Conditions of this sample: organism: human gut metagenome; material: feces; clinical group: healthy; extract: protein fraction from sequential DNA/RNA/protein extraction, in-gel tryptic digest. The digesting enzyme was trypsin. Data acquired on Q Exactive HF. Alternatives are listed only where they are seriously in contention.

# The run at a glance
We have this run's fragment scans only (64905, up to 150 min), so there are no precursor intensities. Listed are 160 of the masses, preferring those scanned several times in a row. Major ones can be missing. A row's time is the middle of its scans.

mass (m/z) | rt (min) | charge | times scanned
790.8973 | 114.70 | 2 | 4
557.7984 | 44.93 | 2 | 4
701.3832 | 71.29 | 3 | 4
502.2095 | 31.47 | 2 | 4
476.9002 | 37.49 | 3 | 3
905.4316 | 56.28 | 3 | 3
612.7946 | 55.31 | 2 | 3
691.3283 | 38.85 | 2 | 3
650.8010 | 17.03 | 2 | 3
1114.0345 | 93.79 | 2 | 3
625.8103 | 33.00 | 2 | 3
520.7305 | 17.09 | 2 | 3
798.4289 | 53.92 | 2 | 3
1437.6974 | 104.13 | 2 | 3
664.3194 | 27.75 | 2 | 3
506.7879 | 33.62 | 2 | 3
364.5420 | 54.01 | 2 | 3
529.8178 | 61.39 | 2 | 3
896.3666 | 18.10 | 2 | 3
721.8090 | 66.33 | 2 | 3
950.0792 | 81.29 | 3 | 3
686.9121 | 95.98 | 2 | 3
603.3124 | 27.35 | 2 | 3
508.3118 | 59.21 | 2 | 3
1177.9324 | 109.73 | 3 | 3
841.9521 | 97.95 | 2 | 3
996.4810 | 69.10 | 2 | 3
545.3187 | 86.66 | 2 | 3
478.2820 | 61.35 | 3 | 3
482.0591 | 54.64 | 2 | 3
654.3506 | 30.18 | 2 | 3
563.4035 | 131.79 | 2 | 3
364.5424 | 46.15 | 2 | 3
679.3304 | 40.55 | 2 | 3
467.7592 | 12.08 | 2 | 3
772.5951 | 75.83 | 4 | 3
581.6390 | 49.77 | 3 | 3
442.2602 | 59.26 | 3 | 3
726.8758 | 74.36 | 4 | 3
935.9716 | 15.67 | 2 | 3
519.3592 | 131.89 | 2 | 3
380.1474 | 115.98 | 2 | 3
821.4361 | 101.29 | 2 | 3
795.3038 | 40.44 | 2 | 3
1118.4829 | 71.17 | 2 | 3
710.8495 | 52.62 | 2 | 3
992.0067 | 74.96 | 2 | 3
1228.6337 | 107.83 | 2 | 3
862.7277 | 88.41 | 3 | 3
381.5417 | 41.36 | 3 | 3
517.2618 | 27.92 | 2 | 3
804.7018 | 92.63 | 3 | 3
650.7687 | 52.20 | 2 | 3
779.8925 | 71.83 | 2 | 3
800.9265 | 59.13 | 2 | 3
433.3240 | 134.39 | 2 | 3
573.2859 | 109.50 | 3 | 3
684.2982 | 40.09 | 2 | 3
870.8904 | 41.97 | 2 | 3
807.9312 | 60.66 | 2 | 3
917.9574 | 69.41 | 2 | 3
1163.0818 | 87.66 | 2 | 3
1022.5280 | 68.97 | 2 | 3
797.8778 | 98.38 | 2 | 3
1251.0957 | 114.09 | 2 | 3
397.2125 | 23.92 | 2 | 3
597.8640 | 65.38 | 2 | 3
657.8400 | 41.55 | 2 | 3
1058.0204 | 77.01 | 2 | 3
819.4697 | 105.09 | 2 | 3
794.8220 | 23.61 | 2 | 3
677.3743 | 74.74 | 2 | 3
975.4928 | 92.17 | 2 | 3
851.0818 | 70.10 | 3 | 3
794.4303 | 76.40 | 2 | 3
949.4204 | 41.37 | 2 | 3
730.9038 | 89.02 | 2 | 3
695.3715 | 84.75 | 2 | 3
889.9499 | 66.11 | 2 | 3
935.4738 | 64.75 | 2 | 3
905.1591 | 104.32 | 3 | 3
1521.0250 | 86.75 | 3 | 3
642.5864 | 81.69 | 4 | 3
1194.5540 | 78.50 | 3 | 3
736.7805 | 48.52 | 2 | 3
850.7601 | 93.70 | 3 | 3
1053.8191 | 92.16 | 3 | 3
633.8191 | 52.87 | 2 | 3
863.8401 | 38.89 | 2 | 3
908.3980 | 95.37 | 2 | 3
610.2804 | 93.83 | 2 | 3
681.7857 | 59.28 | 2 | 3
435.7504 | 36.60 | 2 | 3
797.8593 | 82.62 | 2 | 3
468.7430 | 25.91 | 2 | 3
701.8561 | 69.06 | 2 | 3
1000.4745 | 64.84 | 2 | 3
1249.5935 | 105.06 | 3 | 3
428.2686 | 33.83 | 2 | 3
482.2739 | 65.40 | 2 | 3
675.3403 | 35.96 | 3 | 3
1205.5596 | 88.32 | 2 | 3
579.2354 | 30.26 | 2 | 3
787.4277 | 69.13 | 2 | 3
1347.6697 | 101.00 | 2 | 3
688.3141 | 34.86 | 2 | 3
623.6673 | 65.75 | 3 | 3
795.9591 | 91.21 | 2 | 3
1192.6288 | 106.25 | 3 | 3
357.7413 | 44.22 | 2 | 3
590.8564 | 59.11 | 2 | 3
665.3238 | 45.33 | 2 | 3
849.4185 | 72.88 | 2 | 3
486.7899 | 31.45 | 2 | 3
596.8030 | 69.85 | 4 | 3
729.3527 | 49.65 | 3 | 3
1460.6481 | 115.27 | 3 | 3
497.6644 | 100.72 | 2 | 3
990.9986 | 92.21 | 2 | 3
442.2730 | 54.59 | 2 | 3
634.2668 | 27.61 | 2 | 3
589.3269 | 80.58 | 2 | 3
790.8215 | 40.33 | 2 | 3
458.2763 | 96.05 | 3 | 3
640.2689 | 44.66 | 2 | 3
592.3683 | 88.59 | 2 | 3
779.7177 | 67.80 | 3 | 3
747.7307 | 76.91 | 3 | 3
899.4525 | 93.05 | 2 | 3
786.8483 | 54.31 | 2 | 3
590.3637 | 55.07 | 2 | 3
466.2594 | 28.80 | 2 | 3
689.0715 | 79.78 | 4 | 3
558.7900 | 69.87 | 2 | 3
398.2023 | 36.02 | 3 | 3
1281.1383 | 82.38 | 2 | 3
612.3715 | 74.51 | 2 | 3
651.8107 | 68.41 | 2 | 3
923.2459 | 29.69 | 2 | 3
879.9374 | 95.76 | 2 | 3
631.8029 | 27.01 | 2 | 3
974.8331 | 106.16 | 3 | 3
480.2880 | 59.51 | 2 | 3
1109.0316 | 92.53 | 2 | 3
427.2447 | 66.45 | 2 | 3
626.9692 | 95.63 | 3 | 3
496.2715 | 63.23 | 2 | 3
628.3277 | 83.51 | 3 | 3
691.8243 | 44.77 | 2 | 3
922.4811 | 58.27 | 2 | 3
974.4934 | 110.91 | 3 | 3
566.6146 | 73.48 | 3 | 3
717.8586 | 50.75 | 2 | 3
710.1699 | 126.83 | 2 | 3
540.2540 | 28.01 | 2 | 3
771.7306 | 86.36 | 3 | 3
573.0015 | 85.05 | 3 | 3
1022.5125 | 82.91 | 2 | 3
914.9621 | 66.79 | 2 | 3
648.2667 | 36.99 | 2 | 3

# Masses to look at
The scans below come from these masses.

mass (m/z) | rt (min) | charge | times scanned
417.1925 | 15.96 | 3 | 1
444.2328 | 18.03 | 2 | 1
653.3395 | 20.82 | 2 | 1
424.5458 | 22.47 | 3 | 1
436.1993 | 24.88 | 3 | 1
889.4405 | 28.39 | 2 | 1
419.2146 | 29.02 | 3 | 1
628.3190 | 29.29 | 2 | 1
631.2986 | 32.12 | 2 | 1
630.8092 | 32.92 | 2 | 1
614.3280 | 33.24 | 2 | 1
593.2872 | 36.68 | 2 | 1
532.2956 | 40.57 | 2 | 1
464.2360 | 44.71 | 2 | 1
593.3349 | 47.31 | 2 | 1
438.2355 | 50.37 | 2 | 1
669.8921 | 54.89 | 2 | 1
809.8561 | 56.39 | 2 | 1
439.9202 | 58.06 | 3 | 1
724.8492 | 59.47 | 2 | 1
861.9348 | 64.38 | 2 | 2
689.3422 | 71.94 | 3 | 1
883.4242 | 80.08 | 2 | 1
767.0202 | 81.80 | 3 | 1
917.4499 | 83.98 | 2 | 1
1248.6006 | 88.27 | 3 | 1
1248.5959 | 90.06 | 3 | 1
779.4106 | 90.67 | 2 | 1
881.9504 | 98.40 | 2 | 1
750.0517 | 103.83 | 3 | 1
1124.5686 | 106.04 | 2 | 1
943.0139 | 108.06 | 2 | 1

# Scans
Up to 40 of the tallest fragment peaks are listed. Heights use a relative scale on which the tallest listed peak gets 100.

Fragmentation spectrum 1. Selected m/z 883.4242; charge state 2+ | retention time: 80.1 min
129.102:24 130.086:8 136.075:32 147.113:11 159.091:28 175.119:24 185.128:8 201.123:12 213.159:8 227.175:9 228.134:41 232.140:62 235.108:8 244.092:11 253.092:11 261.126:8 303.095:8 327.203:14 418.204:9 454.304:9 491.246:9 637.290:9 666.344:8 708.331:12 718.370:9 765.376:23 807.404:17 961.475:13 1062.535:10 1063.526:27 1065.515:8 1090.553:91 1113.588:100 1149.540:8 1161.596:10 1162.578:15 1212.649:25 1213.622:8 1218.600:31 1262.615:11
Match: VDFGEGAPLDAIYAN(+0.98)GR
Estimated probability: 90%
Peak identities: 175.119 is y(1); 232.140 is y(2); 418.204 is y(4); 1090.553 is y(10); 1161.596 is y(11); 1218.600 is y(12); 244.092 is int GEG; 136.075 is Imm-Y

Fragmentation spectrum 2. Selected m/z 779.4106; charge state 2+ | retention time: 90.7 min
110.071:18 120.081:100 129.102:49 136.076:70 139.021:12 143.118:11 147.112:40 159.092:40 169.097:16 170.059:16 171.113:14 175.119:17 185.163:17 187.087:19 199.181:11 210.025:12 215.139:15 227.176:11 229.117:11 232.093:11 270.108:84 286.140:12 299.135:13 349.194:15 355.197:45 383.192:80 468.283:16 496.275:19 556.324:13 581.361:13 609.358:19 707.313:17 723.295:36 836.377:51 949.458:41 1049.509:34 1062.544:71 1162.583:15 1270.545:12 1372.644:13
Match: PGDLILILSGDDAMK
Estimated probability: 99%
Peak identities: 147.112 is y(1); 349.194 is y(3); 723.295 is y(7); 836.377 is y(8); 949.458 is y(9); 1062.544 is y(10); 270.108 is b(3); 383.192 is b(4); 496.275 is b(5); 609.358 is b(6); 129.102 is y(1)-H2O; 355.197 is a(4); 468.283 is a(5); 581.361 is a(6); 199.181 is int LI-CO; 227.176 is int LI; 229.117 is int DL; 286.140 is int GDL

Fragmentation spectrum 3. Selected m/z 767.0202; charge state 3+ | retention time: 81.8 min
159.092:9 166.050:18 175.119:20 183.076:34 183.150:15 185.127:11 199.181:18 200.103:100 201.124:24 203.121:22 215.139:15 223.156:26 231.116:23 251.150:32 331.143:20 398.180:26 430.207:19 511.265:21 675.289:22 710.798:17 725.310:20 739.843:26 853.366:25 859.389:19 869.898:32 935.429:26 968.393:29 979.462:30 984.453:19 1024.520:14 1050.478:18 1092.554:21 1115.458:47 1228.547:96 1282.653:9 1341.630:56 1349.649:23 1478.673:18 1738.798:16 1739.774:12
Match: AQMVMPYHILFDQYEEER
Estimated probability: 99%
Peak identities: 175.119 is y(1); 725.310 is y(5); 853.366 is y(6); 968.393 is y(7); 1115.458 is y(8); 1228.547 is y(9); 1341.630 is y(10); 1478.673 is y(11); 739.843 is y(11)^2+; 1738.798 is y(13); 869.898 is y(13)^2+; 935.429 is y(14)^2+; 1050.478 is y(16)^2+; 200.103 is b(2); 331.143 is b(3); 430.207 is b(4); 183.076 is b(2)-NH3; 203.121 is int MV-CO; 223.156 is int HI-CO; 231.116 is int MV; 251.150 is int HI; 398.180 is int PYH; 511.265 is int PYHI

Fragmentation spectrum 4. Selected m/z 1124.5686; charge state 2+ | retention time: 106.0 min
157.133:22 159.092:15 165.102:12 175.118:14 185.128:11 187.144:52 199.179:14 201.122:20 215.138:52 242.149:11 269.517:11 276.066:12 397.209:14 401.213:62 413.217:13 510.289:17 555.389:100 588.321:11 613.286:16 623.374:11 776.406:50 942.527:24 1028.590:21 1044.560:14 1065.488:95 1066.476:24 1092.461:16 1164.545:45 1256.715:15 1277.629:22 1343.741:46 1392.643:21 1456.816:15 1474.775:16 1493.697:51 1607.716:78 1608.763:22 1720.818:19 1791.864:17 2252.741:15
Match: TILEALNTDLVC(+57.02)DAINVAM(+15.99)R
Estimated probability: 90%
Peak identities: 175.118 is y(1); 1065.488 is y(9); 1164.545 is y(10); 1277.629 is y(11); 1392.643 is y(12); 1493.697 is y(13); 1720.818 is y(15); 1791.864 is y(16); 215.138 is b(2); 510.289 is b(5)-H2O; 623.374 is b(6)-H2O; 187.144 is a(2)

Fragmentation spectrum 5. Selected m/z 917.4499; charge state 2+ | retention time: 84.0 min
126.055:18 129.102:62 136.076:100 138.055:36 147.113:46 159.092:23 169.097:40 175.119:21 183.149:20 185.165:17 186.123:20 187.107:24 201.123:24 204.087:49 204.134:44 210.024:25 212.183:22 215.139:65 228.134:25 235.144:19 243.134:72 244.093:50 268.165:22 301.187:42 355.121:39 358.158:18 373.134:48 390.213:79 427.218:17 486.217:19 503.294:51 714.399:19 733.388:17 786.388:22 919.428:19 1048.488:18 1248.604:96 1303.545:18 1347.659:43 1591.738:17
Match: IEDGAVSLEDATEIWGK picked at isotope +1
Estimated probability: 99%
Peak identities: 147.113 is y(1); 204.134 is y(2); 390.213 is y(3); 503.294 is y(4); 733.388 is y(6); 1048.488 is y(9); 1248.604 is y(11); 1347.659 is y(12); 243.134 is b(2); 358.158 is b(3); 486.217 is b(5); 129.102 is y(1)-H2O; 186.123 is y(2)-H2O; 187.107 is y(2)-NH3; 215.139 is a(2); 201.123 is int SL; 228.134 is int GAV; 244.093 is int DGA; 373.134 is int EDGA; 159.092 is Imm-W

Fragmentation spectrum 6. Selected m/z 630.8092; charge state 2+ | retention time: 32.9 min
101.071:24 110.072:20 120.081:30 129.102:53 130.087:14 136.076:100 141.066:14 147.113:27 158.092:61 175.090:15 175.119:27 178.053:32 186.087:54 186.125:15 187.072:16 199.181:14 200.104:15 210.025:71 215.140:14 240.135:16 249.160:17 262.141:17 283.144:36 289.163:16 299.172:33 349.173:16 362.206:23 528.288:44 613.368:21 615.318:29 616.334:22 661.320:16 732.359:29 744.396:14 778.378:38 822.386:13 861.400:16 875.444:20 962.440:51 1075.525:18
Match: NALTEANGDIDK
Estimated probability: 99%
Peak identities: 147.113 is y(1); 262.141 is y(2); 661.320 is y(6); 732.359 is y(7); 861.400 is y(8); 962.440 is y(9); 1075.525 is y(10); 186.087 is b(2); 299.172 is b(3); 129.102 is y(1)-H2O; 130.087 is y(1)-NH3; 158.092 is a(2)

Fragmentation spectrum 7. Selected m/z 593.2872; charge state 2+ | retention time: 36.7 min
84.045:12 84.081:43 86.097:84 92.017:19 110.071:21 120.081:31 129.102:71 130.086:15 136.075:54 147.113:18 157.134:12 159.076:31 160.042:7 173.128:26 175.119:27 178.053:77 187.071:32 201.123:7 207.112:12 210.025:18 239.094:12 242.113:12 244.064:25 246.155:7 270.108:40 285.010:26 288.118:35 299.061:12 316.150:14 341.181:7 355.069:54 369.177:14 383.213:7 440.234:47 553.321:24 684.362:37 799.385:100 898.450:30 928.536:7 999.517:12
Match: DATVDMLGHAR
Estimated probability: 99%
Peak identities: 175.119 is y(1); 246.155 is y(2); 383.213 is y(3); 440.234 is y(4); 553.321 is y(5); 684.362 is y(6); 799.385 is y(7); 898.450 is y(8); 999.517 is y(9); 187.071 is b(2); 288.118 is b(3); 270.108 is b(3)-H2O; 369.177 is b(4)-H2O; 159.076 is a(2); 173.128 is int TV-CO; 201.123 is int TV; 316.150 is int TVD; 86.097 is Imm-L/I; 110.071 is Imm-H

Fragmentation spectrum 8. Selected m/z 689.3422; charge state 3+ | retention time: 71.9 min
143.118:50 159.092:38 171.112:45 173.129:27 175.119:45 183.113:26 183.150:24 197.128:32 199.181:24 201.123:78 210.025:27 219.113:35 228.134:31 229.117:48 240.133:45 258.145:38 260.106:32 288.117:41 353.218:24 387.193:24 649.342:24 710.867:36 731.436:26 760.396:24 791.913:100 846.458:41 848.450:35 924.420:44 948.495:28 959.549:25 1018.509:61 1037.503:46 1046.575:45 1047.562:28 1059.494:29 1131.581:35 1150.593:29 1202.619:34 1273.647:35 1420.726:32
Match: VC(+57.02)TDAVFAAIDLEKEEGAK
Estimated probability: 90%
Peak identities: 1018.509 is y(9); 1131.581 is y(10); 1202.619 is y(11); 1273.647 is y(12); 1420.726 is y(13); 710.867 is y(13)^2+; 760.396 is y(14)^2+; 260.106 is b(2); 201.123 is y(2)-NH3; 258.145 is y(3)-NH3; 288.117 is int TDA
Probable second peptide in the scan: VASLIGVEGGHSIDSSLGVLR/3 at m/z 689.38, with 171.112 is b(2); 175.119 is y(1); 731.436 is y(7); 846.458 is y(8); 959.549 is y(9); 1046.575 is y(10)

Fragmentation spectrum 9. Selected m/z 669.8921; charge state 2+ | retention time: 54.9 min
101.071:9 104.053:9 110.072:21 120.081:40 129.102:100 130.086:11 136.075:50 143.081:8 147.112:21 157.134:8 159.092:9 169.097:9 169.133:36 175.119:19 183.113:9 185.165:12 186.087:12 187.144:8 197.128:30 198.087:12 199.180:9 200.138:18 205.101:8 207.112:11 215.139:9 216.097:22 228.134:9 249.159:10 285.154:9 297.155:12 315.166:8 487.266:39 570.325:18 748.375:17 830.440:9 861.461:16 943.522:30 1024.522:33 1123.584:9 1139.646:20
Match: AKPVLETLPGWK
Estimated probability: 90%
Peak identities: 147.112 is y(1); 487.266 is y(4); 830.440 is y(7); 943.522 is y(8); 1139.646 is y(10); 570.325 is y(10)^2+; 200.138 is b(2); 129.102 is y(1)-H2O; 130.086 is y(1)-NH3; 183.113 is b(2)-NH3; 159.092 is Imm-W

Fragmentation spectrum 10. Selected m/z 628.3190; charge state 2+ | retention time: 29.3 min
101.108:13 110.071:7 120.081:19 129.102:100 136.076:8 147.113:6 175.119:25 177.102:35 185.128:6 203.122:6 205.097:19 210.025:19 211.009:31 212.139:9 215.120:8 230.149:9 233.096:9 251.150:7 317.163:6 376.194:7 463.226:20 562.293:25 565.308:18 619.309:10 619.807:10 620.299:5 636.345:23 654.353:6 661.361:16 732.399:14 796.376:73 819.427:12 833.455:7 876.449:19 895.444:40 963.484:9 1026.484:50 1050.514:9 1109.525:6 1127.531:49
Match: KTMVC(+57.02)AGGYIR
Estimated probability: 99%
Peak identities: 175.119 is y(1); 565.308 is y(5); 636.345 is y(6); 796.376 is y(7); 895.444 is y(8); 1026.484 is y(9); 1127.531 is y(10); 230.149 is b(2); 1109.525 is y(10)-H2O; 212.139 is b(2)-H2O; 101.108 is a(1); 619.309 is p-H2O^2+; 619.807 is p-NH3^2+; 233.096 is int TM; 136.076 is Imm-Y

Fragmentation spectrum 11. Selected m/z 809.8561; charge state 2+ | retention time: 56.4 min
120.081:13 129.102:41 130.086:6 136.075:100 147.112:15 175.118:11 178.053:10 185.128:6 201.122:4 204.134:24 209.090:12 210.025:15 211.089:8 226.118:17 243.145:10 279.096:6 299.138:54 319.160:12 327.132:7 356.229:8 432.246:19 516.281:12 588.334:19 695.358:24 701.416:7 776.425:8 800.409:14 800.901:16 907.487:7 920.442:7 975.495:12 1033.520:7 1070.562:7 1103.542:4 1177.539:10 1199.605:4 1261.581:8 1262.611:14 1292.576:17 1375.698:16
Match: YYDSDC(+57.02)NLGVLDGK
Estimated probability: 99%
Peak identities: 147.112 is y(1); 204.134 is y(2); 319.160 is y(3); 432.246 is y(4); 588.334 is y(6); 701.416 is y(7); 975.495 is y(9); 1177.539 is y(11); 1292.576 is y(12); 327.132 is b(2); 129.102 is y(1)-H2O; 130.086 is y(1)-NH3; 299.138 is a(2); 279.096 is int YD; 136.075 is Imm-Y

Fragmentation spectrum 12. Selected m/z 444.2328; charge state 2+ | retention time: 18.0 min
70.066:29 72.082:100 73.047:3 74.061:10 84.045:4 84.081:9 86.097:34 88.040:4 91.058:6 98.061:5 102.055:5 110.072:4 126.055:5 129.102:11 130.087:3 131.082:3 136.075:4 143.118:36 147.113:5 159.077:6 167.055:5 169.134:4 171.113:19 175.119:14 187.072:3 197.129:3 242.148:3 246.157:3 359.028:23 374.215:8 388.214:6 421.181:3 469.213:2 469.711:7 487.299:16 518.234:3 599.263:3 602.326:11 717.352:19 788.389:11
Match: VADDIQAR
Estimated probability: 99%
Peak identities: 175.119 is y(1); 246.157 is y(2); 374.215 is y(3); 487.299 is y(4); 602.326 is y(5); 717.352 is y(6); 788.389 is y(7); 171.113 is b(2); 143.118 is a(2); 159.077 is int AD-CO; 187.072 is int AD; 242.148 is int IQ; 72.082 is Imm-V; 84.045 is Imm-Q-NH3; 86.097 is Imm-L/I; 88.040 is Imm-D

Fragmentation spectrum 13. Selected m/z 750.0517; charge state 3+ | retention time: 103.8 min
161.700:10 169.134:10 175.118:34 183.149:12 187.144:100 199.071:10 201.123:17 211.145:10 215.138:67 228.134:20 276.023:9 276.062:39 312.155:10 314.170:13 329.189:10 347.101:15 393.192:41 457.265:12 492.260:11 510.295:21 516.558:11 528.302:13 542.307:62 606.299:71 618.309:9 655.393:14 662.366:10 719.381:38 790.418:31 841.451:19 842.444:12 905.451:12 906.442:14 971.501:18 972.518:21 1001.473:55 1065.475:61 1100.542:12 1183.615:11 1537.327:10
The same neutral mass as scan 4, at another charge, but 2 min earlier. Recurring here: scan 4's b(2), y(1) and y(9).
Match: TILEALNTDLVC(+57.02)DAINVAM(+15.99)R
Estimated probability: 99%
Peak identities: 175.118 is y(1); 393.192 is y(3); 492.260 is y(4); 606.299 is y(5); 719.381 is y(6); 790.418 is y(7); 905.451 is y(8); 1065.475 is y(9); 215.138 is b(2); 457.265 is b(4); 528.302 is b(5); 971.501 is b(9); 542.307 is y(5)-CH4SO; 841.451 is y(8)-CH4SO; 1001.473 is y(9)-CH4SO; 1100.542 is y(10)-CH4SO; 510.295 is b(5)-H2O; 187.144 is a(2); 228.134 is int LN; 276.062 is int C(+57.02)D; 314.170 is int LEA; 347.101 is int C(+57.02)DA

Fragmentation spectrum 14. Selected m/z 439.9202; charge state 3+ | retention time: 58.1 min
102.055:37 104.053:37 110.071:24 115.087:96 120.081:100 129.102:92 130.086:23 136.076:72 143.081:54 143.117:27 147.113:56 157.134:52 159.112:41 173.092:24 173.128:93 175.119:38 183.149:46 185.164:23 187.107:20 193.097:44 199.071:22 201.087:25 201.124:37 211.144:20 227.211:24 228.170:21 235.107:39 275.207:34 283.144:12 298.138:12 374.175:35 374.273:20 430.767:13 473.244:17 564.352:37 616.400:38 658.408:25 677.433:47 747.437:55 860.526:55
Match: KVDDMKDLILK
Estimated probability: 70%
Peak identities: 147.113 is y(1); 860.526 is y(7); 430.767 is y(7)^2+; 228.170 is b(2); 473.244 is b(8)^2+; 129.102 is y(1)-H2O; 130.086 is y(1)-NH3; 211.144 is b(2)-NH3; 104.053 is Imm-M

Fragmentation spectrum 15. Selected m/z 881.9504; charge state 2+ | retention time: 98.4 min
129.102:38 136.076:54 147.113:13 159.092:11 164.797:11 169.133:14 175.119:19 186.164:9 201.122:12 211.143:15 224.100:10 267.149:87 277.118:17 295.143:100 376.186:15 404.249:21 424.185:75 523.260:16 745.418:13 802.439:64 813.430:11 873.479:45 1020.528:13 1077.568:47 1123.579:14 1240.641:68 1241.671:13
Match: FFEVYGFAGPMLSVAK
Estimated probability: 99%
Peak identities: 147.113 is y(1); 404.249 is y(4); 745.418 is y(7); 802.439 is y(8); 873.479 is y(9); 1077.568 is y(11); 1240.641 is y(12); 295.143 is b(2); 424.185 is b(3); 523.260 is b(4); 129.102 is y(1)-H2O; 201.122 is y(2)-NH3; 267.149 is a(2); 277.118 is int FE; 376.186 is int FEV; 136.076 is Imm-Y

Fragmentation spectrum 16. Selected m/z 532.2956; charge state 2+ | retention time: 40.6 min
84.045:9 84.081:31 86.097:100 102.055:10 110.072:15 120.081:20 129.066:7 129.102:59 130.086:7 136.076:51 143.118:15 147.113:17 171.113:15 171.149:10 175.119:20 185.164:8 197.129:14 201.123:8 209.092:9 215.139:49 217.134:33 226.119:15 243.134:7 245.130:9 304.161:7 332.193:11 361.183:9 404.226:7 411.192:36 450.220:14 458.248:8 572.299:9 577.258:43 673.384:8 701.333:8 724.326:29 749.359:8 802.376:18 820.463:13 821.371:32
Match: VAYNGALLDK
Estimated probability: 60%
Peak identities: 147.113 is y(1); 171.113 is b(2); 129.102 is y(1)-H2O; 130.086 is y(1)-NH3; 143.118 is a(2); 84.081 is Imm-K-NH3; 86.097 is Imm-L/I; 136.076 is Imm-Y

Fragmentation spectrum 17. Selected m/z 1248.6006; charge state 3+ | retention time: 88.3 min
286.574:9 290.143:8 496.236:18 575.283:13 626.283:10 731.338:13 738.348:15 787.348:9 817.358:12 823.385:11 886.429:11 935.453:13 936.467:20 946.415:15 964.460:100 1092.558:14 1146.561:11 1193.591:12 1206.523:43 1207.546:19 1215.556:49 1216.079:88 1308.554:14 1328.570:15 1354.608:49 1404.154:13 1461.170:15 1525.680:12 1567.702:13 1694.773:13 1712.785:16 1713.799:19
Match: YGITGTTEIVYNPSYEQLFDEETKPELEGYEK picked at isotope +1
Estimated probability: 90%
Peak identities: 496.236 is y(4); 964.460 is y(8); 1092.558 is y(9); 1193.591 is y(10); 1713.799 is y(14); 1216.079 is y(20)^2+; 1354.608 is y(22)^2+; 1404.154 is y(23)^2+; 823.385 is b(8); 936.467 is b(9); 1207.546 is y(20)-NH3^2+; 575.283 is b(6)-H2O

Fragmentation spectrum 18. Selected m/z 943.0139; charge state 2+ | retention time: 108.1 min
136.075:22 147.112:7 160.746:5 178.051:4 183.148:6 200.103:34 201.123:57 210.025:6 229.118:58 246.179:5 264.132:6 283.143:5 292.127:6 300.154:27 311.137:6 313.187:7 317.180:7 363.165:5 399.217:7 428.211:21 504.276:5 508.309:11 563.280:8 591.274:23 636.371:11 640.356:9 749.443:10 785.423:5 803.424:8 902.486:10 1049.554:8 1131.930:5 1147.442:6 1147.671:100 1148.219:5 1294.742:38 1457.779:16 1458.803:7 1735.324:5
Match: DLAQYFPSTILQYVVK
Estimated probability: 99%
Peak identities: 147.112 is y(1); 246.179 is y(2); 508.309 is y(4); 636.371 is y(5); 749.443 is y(6); 1147.671 is y(10); 1294.742 is y(11); 1457.779 is y(12); 229.118 is b(2); 300.154 is b(3); 428.211 is b(4); 591.274 is b(5); 201.123 is a(2); 563.280 is a(5); 200.103 is int AQ; 264.132 is int QY-CO; 283.143 is int YF-CO; 292.127 is int QY; 311.137 is int YF; 313.187 is int LAQ; 363.165 is int AQY; 504.276 is int LQYV; 136.075 is Imm-Y

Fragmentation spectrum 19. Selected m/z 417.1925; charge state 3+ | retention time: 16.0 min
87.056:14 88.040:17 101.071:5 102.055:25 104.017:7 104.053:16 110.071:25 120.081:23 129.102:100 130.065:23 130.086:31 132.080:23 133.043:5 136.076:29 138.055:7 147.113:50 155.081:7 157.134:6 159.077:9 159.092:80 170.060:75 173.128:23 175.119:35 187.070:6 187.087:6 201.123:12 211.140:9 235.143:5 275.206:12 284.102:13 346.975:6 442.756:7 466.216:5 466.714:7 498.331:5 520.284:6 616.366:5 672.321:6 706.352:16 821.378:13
Match: WNQDGENMKK
Estimated probability: 99%
Peak identities: 147.113 is y(1); 275.206 is y(2); 520.284 is y(4); 706.352 is y(6); 821.378 is y(7); 129.102 is y(1)-H2O; 130.086 is y(1)-NH3; 466.216 is y(8)-H2O^2+; 284.102 is b(2)-NH3; 87.056 is Imm-N; 88.040 is Imm-D; 101.071 is Imm-Q; 102.055 is Imm-E; 104.053 is Imm-M; 159.092 is Imm-W

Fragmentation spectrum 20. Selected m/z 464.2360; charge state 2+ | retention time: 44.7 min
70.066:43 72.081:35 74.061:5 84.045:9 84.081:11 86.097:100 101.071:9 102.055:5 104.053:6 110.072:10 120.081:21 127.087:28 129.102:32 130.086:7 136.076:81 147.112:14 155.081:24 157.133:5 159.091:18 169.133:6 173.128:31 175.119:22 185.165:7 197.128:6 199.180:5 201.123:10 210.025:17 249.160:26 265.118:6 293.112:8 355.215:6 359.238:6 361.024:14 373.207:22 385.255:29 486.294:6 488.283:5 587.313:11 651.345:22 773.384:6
Match: GPWSDPIR
Estimated probability: 60%
Peak identities: 175.119 is y(1); 385.255 is y(3); 587.313 is y(5); 773.384 is y(6); 155.081 is b(2); 127.087 is a(2); 70.066 is Imm-P; 86.097 is Imm-L/I; 159.091 is Imm-W

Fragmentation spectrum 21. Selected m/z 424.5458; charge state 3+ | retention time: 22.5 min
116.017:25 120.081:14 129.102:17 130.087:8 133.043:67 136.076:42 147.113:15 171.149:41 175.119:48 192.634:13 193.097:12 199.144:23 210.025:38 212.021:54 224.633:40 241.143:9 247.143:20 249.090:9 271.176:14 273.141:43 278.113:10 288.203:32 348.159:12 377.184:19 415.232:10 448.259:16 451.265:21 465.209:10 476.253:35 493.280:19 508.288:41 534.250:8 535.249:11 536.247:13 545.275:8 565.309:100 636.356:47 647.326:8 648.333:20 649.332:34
Match: KTM(+15.99)VC(+57.02)AGGYIR
Estimated probability: 99%
Peak identities: 175.119 is y(1); 288.203 is y(2); 451.265 is y(3); 508.288 is y(4); 565.309 is y(5); 377.184 is b(3); 476.253 is b(4); 271.176 is y(2)-NH3; 448.259 is a(4); 278.113 is int GGY; 348.159 is int TM(+15.99)V; 133.043 is Imm-C(cam); 136.076 is Imm-Y

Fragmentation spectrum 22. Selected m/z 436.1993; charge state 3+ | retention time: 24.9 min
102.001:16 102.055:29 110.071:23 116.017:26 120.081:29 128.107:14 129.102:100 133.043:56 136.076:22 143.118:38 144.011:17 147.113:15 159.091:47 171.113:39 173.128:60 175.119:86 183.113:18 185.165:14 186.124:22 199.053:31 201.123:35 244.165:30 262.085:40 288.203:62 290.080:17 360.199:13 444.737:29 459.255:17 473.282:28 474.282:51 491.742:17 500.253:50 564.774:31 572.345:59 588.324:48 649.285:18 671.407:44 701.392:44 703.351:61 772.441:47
Match: C(+57.02)EEGKDNWIR
Estimated probability: 99%
Peak identities: 175.119 is y(1); 288.203 is y(2); 474.282 is y(3); 588.324 is y(4); 703.351 is y(5); 444.737 is y(7)^2+; 290.080 is b(2); 500.253 is y(8)-H2O^2+; 564.774 is y(9)-H2O^2+; 133.043 is a(1); 262.085 is a(2); 102.055 is Imm-E; 159.091 is Imm-W

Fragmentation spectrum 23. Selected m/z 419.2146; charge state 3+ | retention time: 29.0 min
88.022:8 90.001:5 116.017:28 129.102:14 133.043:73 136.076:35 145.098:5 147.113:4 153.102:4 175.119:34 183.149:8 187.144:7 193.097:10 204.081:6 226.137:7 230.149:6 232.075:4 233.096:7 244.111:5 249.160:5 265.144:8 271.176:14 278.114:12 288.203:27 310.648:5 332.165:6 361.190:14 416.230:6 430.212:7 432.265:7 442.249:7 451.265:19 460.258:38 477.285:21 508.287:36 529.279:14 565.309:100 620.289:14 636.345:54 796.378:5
The same neutral mass as scan 10, in a different charge state and at about the same time. Shared peaks include scan 10's b(2), y(1), y(5), y(6) and y(7).
Match: KTMVC(+57.02)AGGYIR
Estimated probability: 99%
Peak identities: 175.119 is y(1); 288.203 is y(2); 451.265 is y(3); 226.137 is y(3)^2+; 508.287 is y(4); 565.309 is y(5); 636.345 is y(6); 796.378 is y(7); 230.149 is b(2); 361.190 is b(3); 460.258 is b(4); 620.289 is b(5); 310.648 is b(5)^2+; 271.176 is y(2)-NH3; 442.249 is b(4)-H2O; 432.265 is a(4); 204.081 is int C(+57.02)A-CO; 232.075 is int C(+57.02)A; 233.096 is int TM; 278.114 is int GGY; 332.165 is int TMV; 133.043 is Imm-C(cam); 136.076 is Imm-Y

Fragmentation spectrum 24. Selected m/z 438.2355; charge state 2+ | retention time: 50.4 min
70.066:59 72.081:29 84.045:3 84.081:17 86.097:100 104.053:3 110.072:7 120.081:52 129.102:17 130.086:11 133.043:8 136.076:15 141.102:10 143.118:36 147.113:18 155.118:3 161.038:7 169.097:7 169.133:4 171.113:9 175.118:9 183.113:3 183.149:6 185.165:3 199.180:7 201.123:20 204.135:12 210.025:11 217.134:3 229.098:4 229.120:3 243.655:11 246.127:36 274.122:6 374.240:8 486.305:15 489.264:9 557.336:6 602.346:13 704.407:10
Match: SWLDNLK
Estimated probability: 65%
Peak identities: 147.113 is y(1); 374.240 is y(3); 489.264 is y(4); 602.346 is y(5); 274.122 is b(2); 129.102 is y(1)-H2O; 130.086 is y(1)-NH3; 246.127 is a(2); 84.081 is Imm-K-NH3; 86.097 is Imm-L/I

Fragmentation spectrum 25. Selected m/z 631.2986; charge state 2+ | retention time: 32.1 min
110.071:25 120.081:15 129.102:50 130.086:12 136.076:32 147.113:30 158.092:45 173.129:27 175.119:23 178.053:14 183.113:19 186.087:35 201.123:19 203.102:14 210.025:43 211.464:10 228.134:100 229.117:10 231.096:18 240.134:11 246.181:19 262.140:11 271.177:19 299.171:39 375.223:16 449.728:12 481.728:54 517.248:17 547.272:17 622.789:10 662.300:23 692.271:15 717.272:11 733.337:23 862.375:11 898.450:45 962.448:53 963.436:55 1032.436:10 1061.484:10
Relative to scan 6, the neutral mass is about 0.98 Da heavier. The peaks in common include scan 6's b(2), b(3), y(1) and y(2). Shifted by that mass: scan 6's y(6) to 662.300, y(7) to 733.337, y(8) to 862.375.
Match: NALTEAN(+0.98)GDIDK
Estimated probability: 99%
Peak identities: 147.113 is y(1); 262.140 is y(2); 375.223 is y(3); 547.272 is y(5); 662.300 is y(6); 733.337 is y(7); 862.375 is y(8); 186.087 is b(2); 299.171 is b(3); 129.102 is y(1)-H2O; 130.086 is y(1)-NH3; 158.092 is a(2); 271.177 is a(3); 622.789 is p-NH3^2+

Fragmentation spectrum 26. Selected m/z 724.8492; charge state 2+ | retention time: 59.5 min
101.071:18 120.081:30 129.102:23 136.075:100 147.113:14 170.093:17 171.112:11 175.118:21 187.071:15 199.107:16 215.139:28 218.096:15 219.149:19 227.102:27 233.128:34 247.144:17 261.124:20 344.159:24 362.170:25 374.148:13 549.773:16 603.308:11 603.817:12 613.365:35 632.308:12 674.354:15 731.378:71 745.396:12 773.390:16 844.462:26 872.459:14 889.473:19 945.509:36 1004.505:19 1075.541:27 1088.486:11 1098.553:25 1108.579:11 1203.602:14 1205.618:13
Match: EC(+57.02)VAMLLAGGQGSR
Estimated probability: 60%
Peak identities: 175.118 is y(1); 632.308 is y(7); 745.396 is y(8); 101.071 is Imm-Q

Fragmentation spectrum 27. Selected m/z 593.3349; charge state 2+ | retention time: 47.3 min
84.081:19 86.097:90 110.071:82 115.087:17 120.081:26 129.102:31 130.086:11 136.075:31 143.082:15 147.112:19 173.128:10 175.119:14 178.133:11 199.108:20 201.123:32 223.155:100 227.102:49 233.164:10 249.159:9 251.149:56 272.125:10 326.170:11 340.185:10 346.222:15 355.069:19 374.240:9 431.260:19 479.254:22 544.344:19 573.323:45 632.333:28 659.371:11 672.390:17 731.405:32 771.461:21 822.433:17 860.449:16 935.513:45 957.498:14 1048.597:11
Match: HIIYDIGGGLK
Estimated probability: 99%
Peak identities: 147.112 is y(1); 374.240 is y(4); 431.260 is y(5); 544.344 is y(6); 659.371 is y(7); 822.433 is y(8); 935.513 is y(9); 1048.597 is y(10); 251.149 is b(2); 129.102 is y(1)-H2O; 130.086 is y(1)-NH3; 346.222 is b(3)-H2O; 223.155 is a(2); 84.081 is Imm-K-NH3; 86.097 is Imm-L/I; 110.071 is Imm-H; 136.075 is Imm-Y

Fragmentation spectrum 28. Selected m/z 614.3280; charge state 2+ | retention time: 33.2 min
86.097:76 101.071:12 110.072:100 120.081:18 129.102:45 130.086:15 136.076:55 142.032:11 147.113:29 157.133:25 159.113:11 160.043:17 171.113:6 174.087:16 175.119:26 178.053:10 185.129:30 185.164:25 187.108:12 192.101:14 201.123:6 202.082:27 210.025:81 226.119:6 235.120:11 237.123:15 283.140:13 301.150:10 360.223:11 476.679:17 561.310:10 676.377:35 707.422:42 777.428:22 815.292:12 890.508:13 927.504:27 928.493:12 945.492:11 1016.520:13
Match: NSVGYPHLNVK
Estimated probability: 99%
Peak identities: 147.113 is y(1); 360.223 is y(3); 707.422 is y(6); 927.504 is y(8); 202.082 is b(2); 301.150 is b(3); 129.102 is y(1)-H2O; 130.086 is y(1)-NH3; 283.140 is b(3)-H2O; 174.087 is a(2); 159.113 is int SV-CO; 187.108 is int SV; 235.120 is int PH; 561.310 is int PHLNV; 86.097 is Imm-L/I; 110.072 is Imm-H; 136.076 is Imm-Y
Probable second peptide in the scan: HNNC(+57.02)MASHLTPAVYAR/3 at m/z 614.62, with 175.119 is y(1); 676.377 is y(6); 777.428 is y(7); 815.292 is b(7); 890.508 is y(8)

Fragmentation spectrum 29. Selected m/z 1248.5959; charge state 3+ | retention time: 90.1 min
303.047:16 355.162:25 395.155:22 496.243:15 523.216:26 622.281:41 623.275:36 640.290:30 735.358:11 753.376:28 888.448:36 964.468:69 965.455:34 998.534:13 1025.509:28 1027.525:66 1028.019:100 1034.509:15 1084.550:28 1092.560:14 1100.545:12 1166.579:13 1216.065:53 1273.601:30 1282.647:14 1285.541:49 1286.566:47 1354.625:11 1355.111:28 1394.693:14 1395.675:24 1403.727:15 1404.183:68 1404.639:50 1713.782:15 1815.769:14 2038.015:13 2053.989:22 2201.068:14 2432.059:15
Match: YGITGTTEIVYN(+0.98)PSYEQLFDEETKPELEGYEK
Estimated probability: 55%
Next best: YGITGTTEIVYNPSYEQLFDEETKPELEGYEK picked at isotope +1 [35%]
Either deamidation, or the instrument picked a heavier isotope.
Peak identities, assuming the first: 496.243 is y(4); 964.468 is y(8); 1092.560 is y(9); 1713.782 is y(14); 1216.065 is y(20)^2+; 1273.601 is y(21)^2+; 1355.111 is y(22)^2+; 1404.639 is y(23)^2+

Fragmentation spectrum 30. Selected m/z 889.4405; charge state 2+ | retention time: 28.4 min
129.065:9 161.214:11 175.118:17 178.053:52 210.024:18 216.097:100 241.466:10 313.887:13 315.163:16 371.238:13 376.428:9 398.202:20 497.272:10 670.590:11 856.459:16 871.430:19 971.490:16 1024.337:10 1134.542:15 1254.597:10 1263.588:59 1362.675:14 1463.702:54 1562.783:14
Match: SQVTVEYDENNKPVR
Estimated probability: 99%
Peak identities: 175.118 is y(1); 371.238 is y(3); 856.459 is y(7); 971.490 is y(8); 1134.542 is y(9); 1263.588 is y(10); 1362.675 is y(11); 1463.702 is y(12); 1562.783 is y(13); 216.097 is b(2); 315.163 is b(3); 398.202 is b(4)-H2O; 497.272 is b(5)-H2O

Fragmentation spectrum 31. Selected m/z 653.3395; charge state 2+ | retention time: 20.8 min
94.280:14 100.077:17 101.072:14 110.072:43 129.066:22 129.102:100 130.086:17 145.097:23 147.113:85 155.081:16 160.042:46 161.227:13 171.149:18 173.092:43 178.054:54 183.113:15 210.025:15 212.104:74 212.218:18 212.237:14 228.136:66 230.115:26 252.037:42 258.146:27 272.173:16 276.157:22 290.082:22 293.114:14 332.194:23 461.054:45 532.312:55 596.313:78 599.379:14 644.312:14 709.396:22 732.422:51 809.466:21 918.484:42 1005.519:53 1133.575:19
Match: ATGASGETVTVNAK
Estimated probability: 99%
Peak identities: 147.113 is y(1); 332.194 is y(3); 532.312 is y(5); 732.422 is y(7); 918.484 is y(9); 1005.519 is y(10); 1133.575 is y(12); 173.092 is b(2); 230.115 is b(3); 129.102 is y(1)-H2O; 130.086 is y(1)-NH3; 155.081 is b(2)-H2O; 212.104 is b(3)-H2O; 145.097 is a(2)

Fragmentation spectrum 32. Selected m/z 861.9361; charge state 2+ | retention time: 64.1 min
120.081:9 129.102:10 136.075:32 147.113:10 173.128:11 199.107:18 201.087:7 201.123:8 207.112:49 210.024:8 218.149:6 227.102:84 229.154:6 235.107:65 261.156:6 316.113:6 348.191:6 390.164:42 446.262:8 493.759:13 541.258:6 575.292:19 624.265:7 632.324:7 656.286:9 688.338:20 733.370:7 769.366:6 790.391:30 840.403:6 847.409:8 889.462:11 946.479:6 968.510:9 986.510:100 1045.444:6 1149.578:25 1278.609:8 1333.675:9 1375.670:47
Match: AYIPEYPVGTADDIAK
Estimated probability: 99%
Peak identities: 147.113 is y(1); 218.149 is y(2); 446.262 is y(4); 632.324 is y(6); 733.370 is y(7); 790.391 is y(8); 889.462 is y(9); 986.510 is y(10); 493.759 is y(10)^2+; 1149.578 is y(11); 575.292 is y(11)^2+; 1278.609 is y(12); 1375.670 is y(13); 688.338 is y(13)^2+; 235.107 is b(2); 348.191 is b(3); 129.102 is y(1)-H2O; 201.123 is y(2)-NH3; 968.510 is y(10)-H2O; 207.112 is a(2); 199.107 is int PE-CO; 227.102 is int PE; 390.164 is int PEY; 541.258 is int PVGTAD; 136.075 is Imm-Y

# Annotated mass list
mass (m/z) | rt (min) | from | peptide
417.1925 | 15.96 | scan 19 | WNQDGENMKK
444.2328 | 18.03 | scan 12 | VADDIQAR
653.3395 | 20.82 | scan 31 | ATGASGETVTVNAK
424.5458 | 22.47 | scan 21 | KTM(+15.99)VC(+57.02)AGGYIR
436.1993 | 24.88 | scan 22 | C(+57.02)EEGKDNWIR
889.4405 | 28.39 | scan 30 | SQVTVEYDENNKPVR
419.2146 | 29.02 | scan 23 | KTMVC(+57.02)AGGYIR
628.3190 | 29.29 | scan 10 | KTMVC(+57.02)AGGYIR
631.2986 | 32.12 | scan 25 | NALTEAN(+0.98)GDIDK
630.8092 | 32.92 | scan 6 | NALTEANGDIDK
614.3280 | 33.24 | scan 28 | NSVGYPHLNVK
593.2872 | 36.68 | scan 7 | DATVDMLGHAR
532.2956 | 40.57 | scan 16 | VAYNGALLDK (uncertain)
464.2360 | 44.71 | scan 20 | GPWSDPIR (uncertain)
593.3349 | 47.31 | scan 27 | HIIYDIGGGLK
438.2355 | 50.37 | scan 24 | SWLDNLK (uncertain)
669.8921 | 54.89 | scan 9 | AKPVLETLPGWK
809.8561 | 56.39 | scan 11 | YYDSDC(+57.02)NLGVLDGK
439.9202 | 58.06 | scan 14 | KVDDMKDLILK (uncertain)
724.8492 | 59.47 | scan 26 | EC(+57.02)VAMLLAGGQGSR (uncertain)
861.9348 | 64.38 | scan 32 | AYIPEYPVGTADDIAK
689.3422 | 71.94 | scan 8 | VC(+57.02)TDAVFAAIDLEKEEGAK
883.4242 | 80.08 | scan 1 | VDFGEGAPLDAIYAN(+0.98)GR
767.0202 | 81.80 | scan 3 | AQMVMPYHILFDQYEEER
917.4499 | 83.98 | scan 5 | IEDGAVSLEDATEIWGK picked at isotope +1
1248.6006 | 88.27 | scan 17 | YGITGTTEIVYNPSYEQLFDEETKPELEGYEK picked at isotope +1
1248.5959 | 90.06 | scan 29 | YGITGTTEIVYN(+0.98)PSYEQLFDEETKPELEGYEK (uncertain)
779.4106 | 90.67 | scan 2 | PGDLILILSGDDAMK
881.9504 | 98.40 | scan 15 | FFEVYGFAGPMLSVAK
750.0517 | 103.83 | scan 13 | TILEALNTDLVC(+57.02)DAINVAM(+15.99)R
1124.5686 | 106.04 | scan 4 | TILEALNTDLVC(+57.02)DAINVAM(+15.99)R
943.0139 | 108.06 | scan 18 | DLAQYFPSTILQYVVK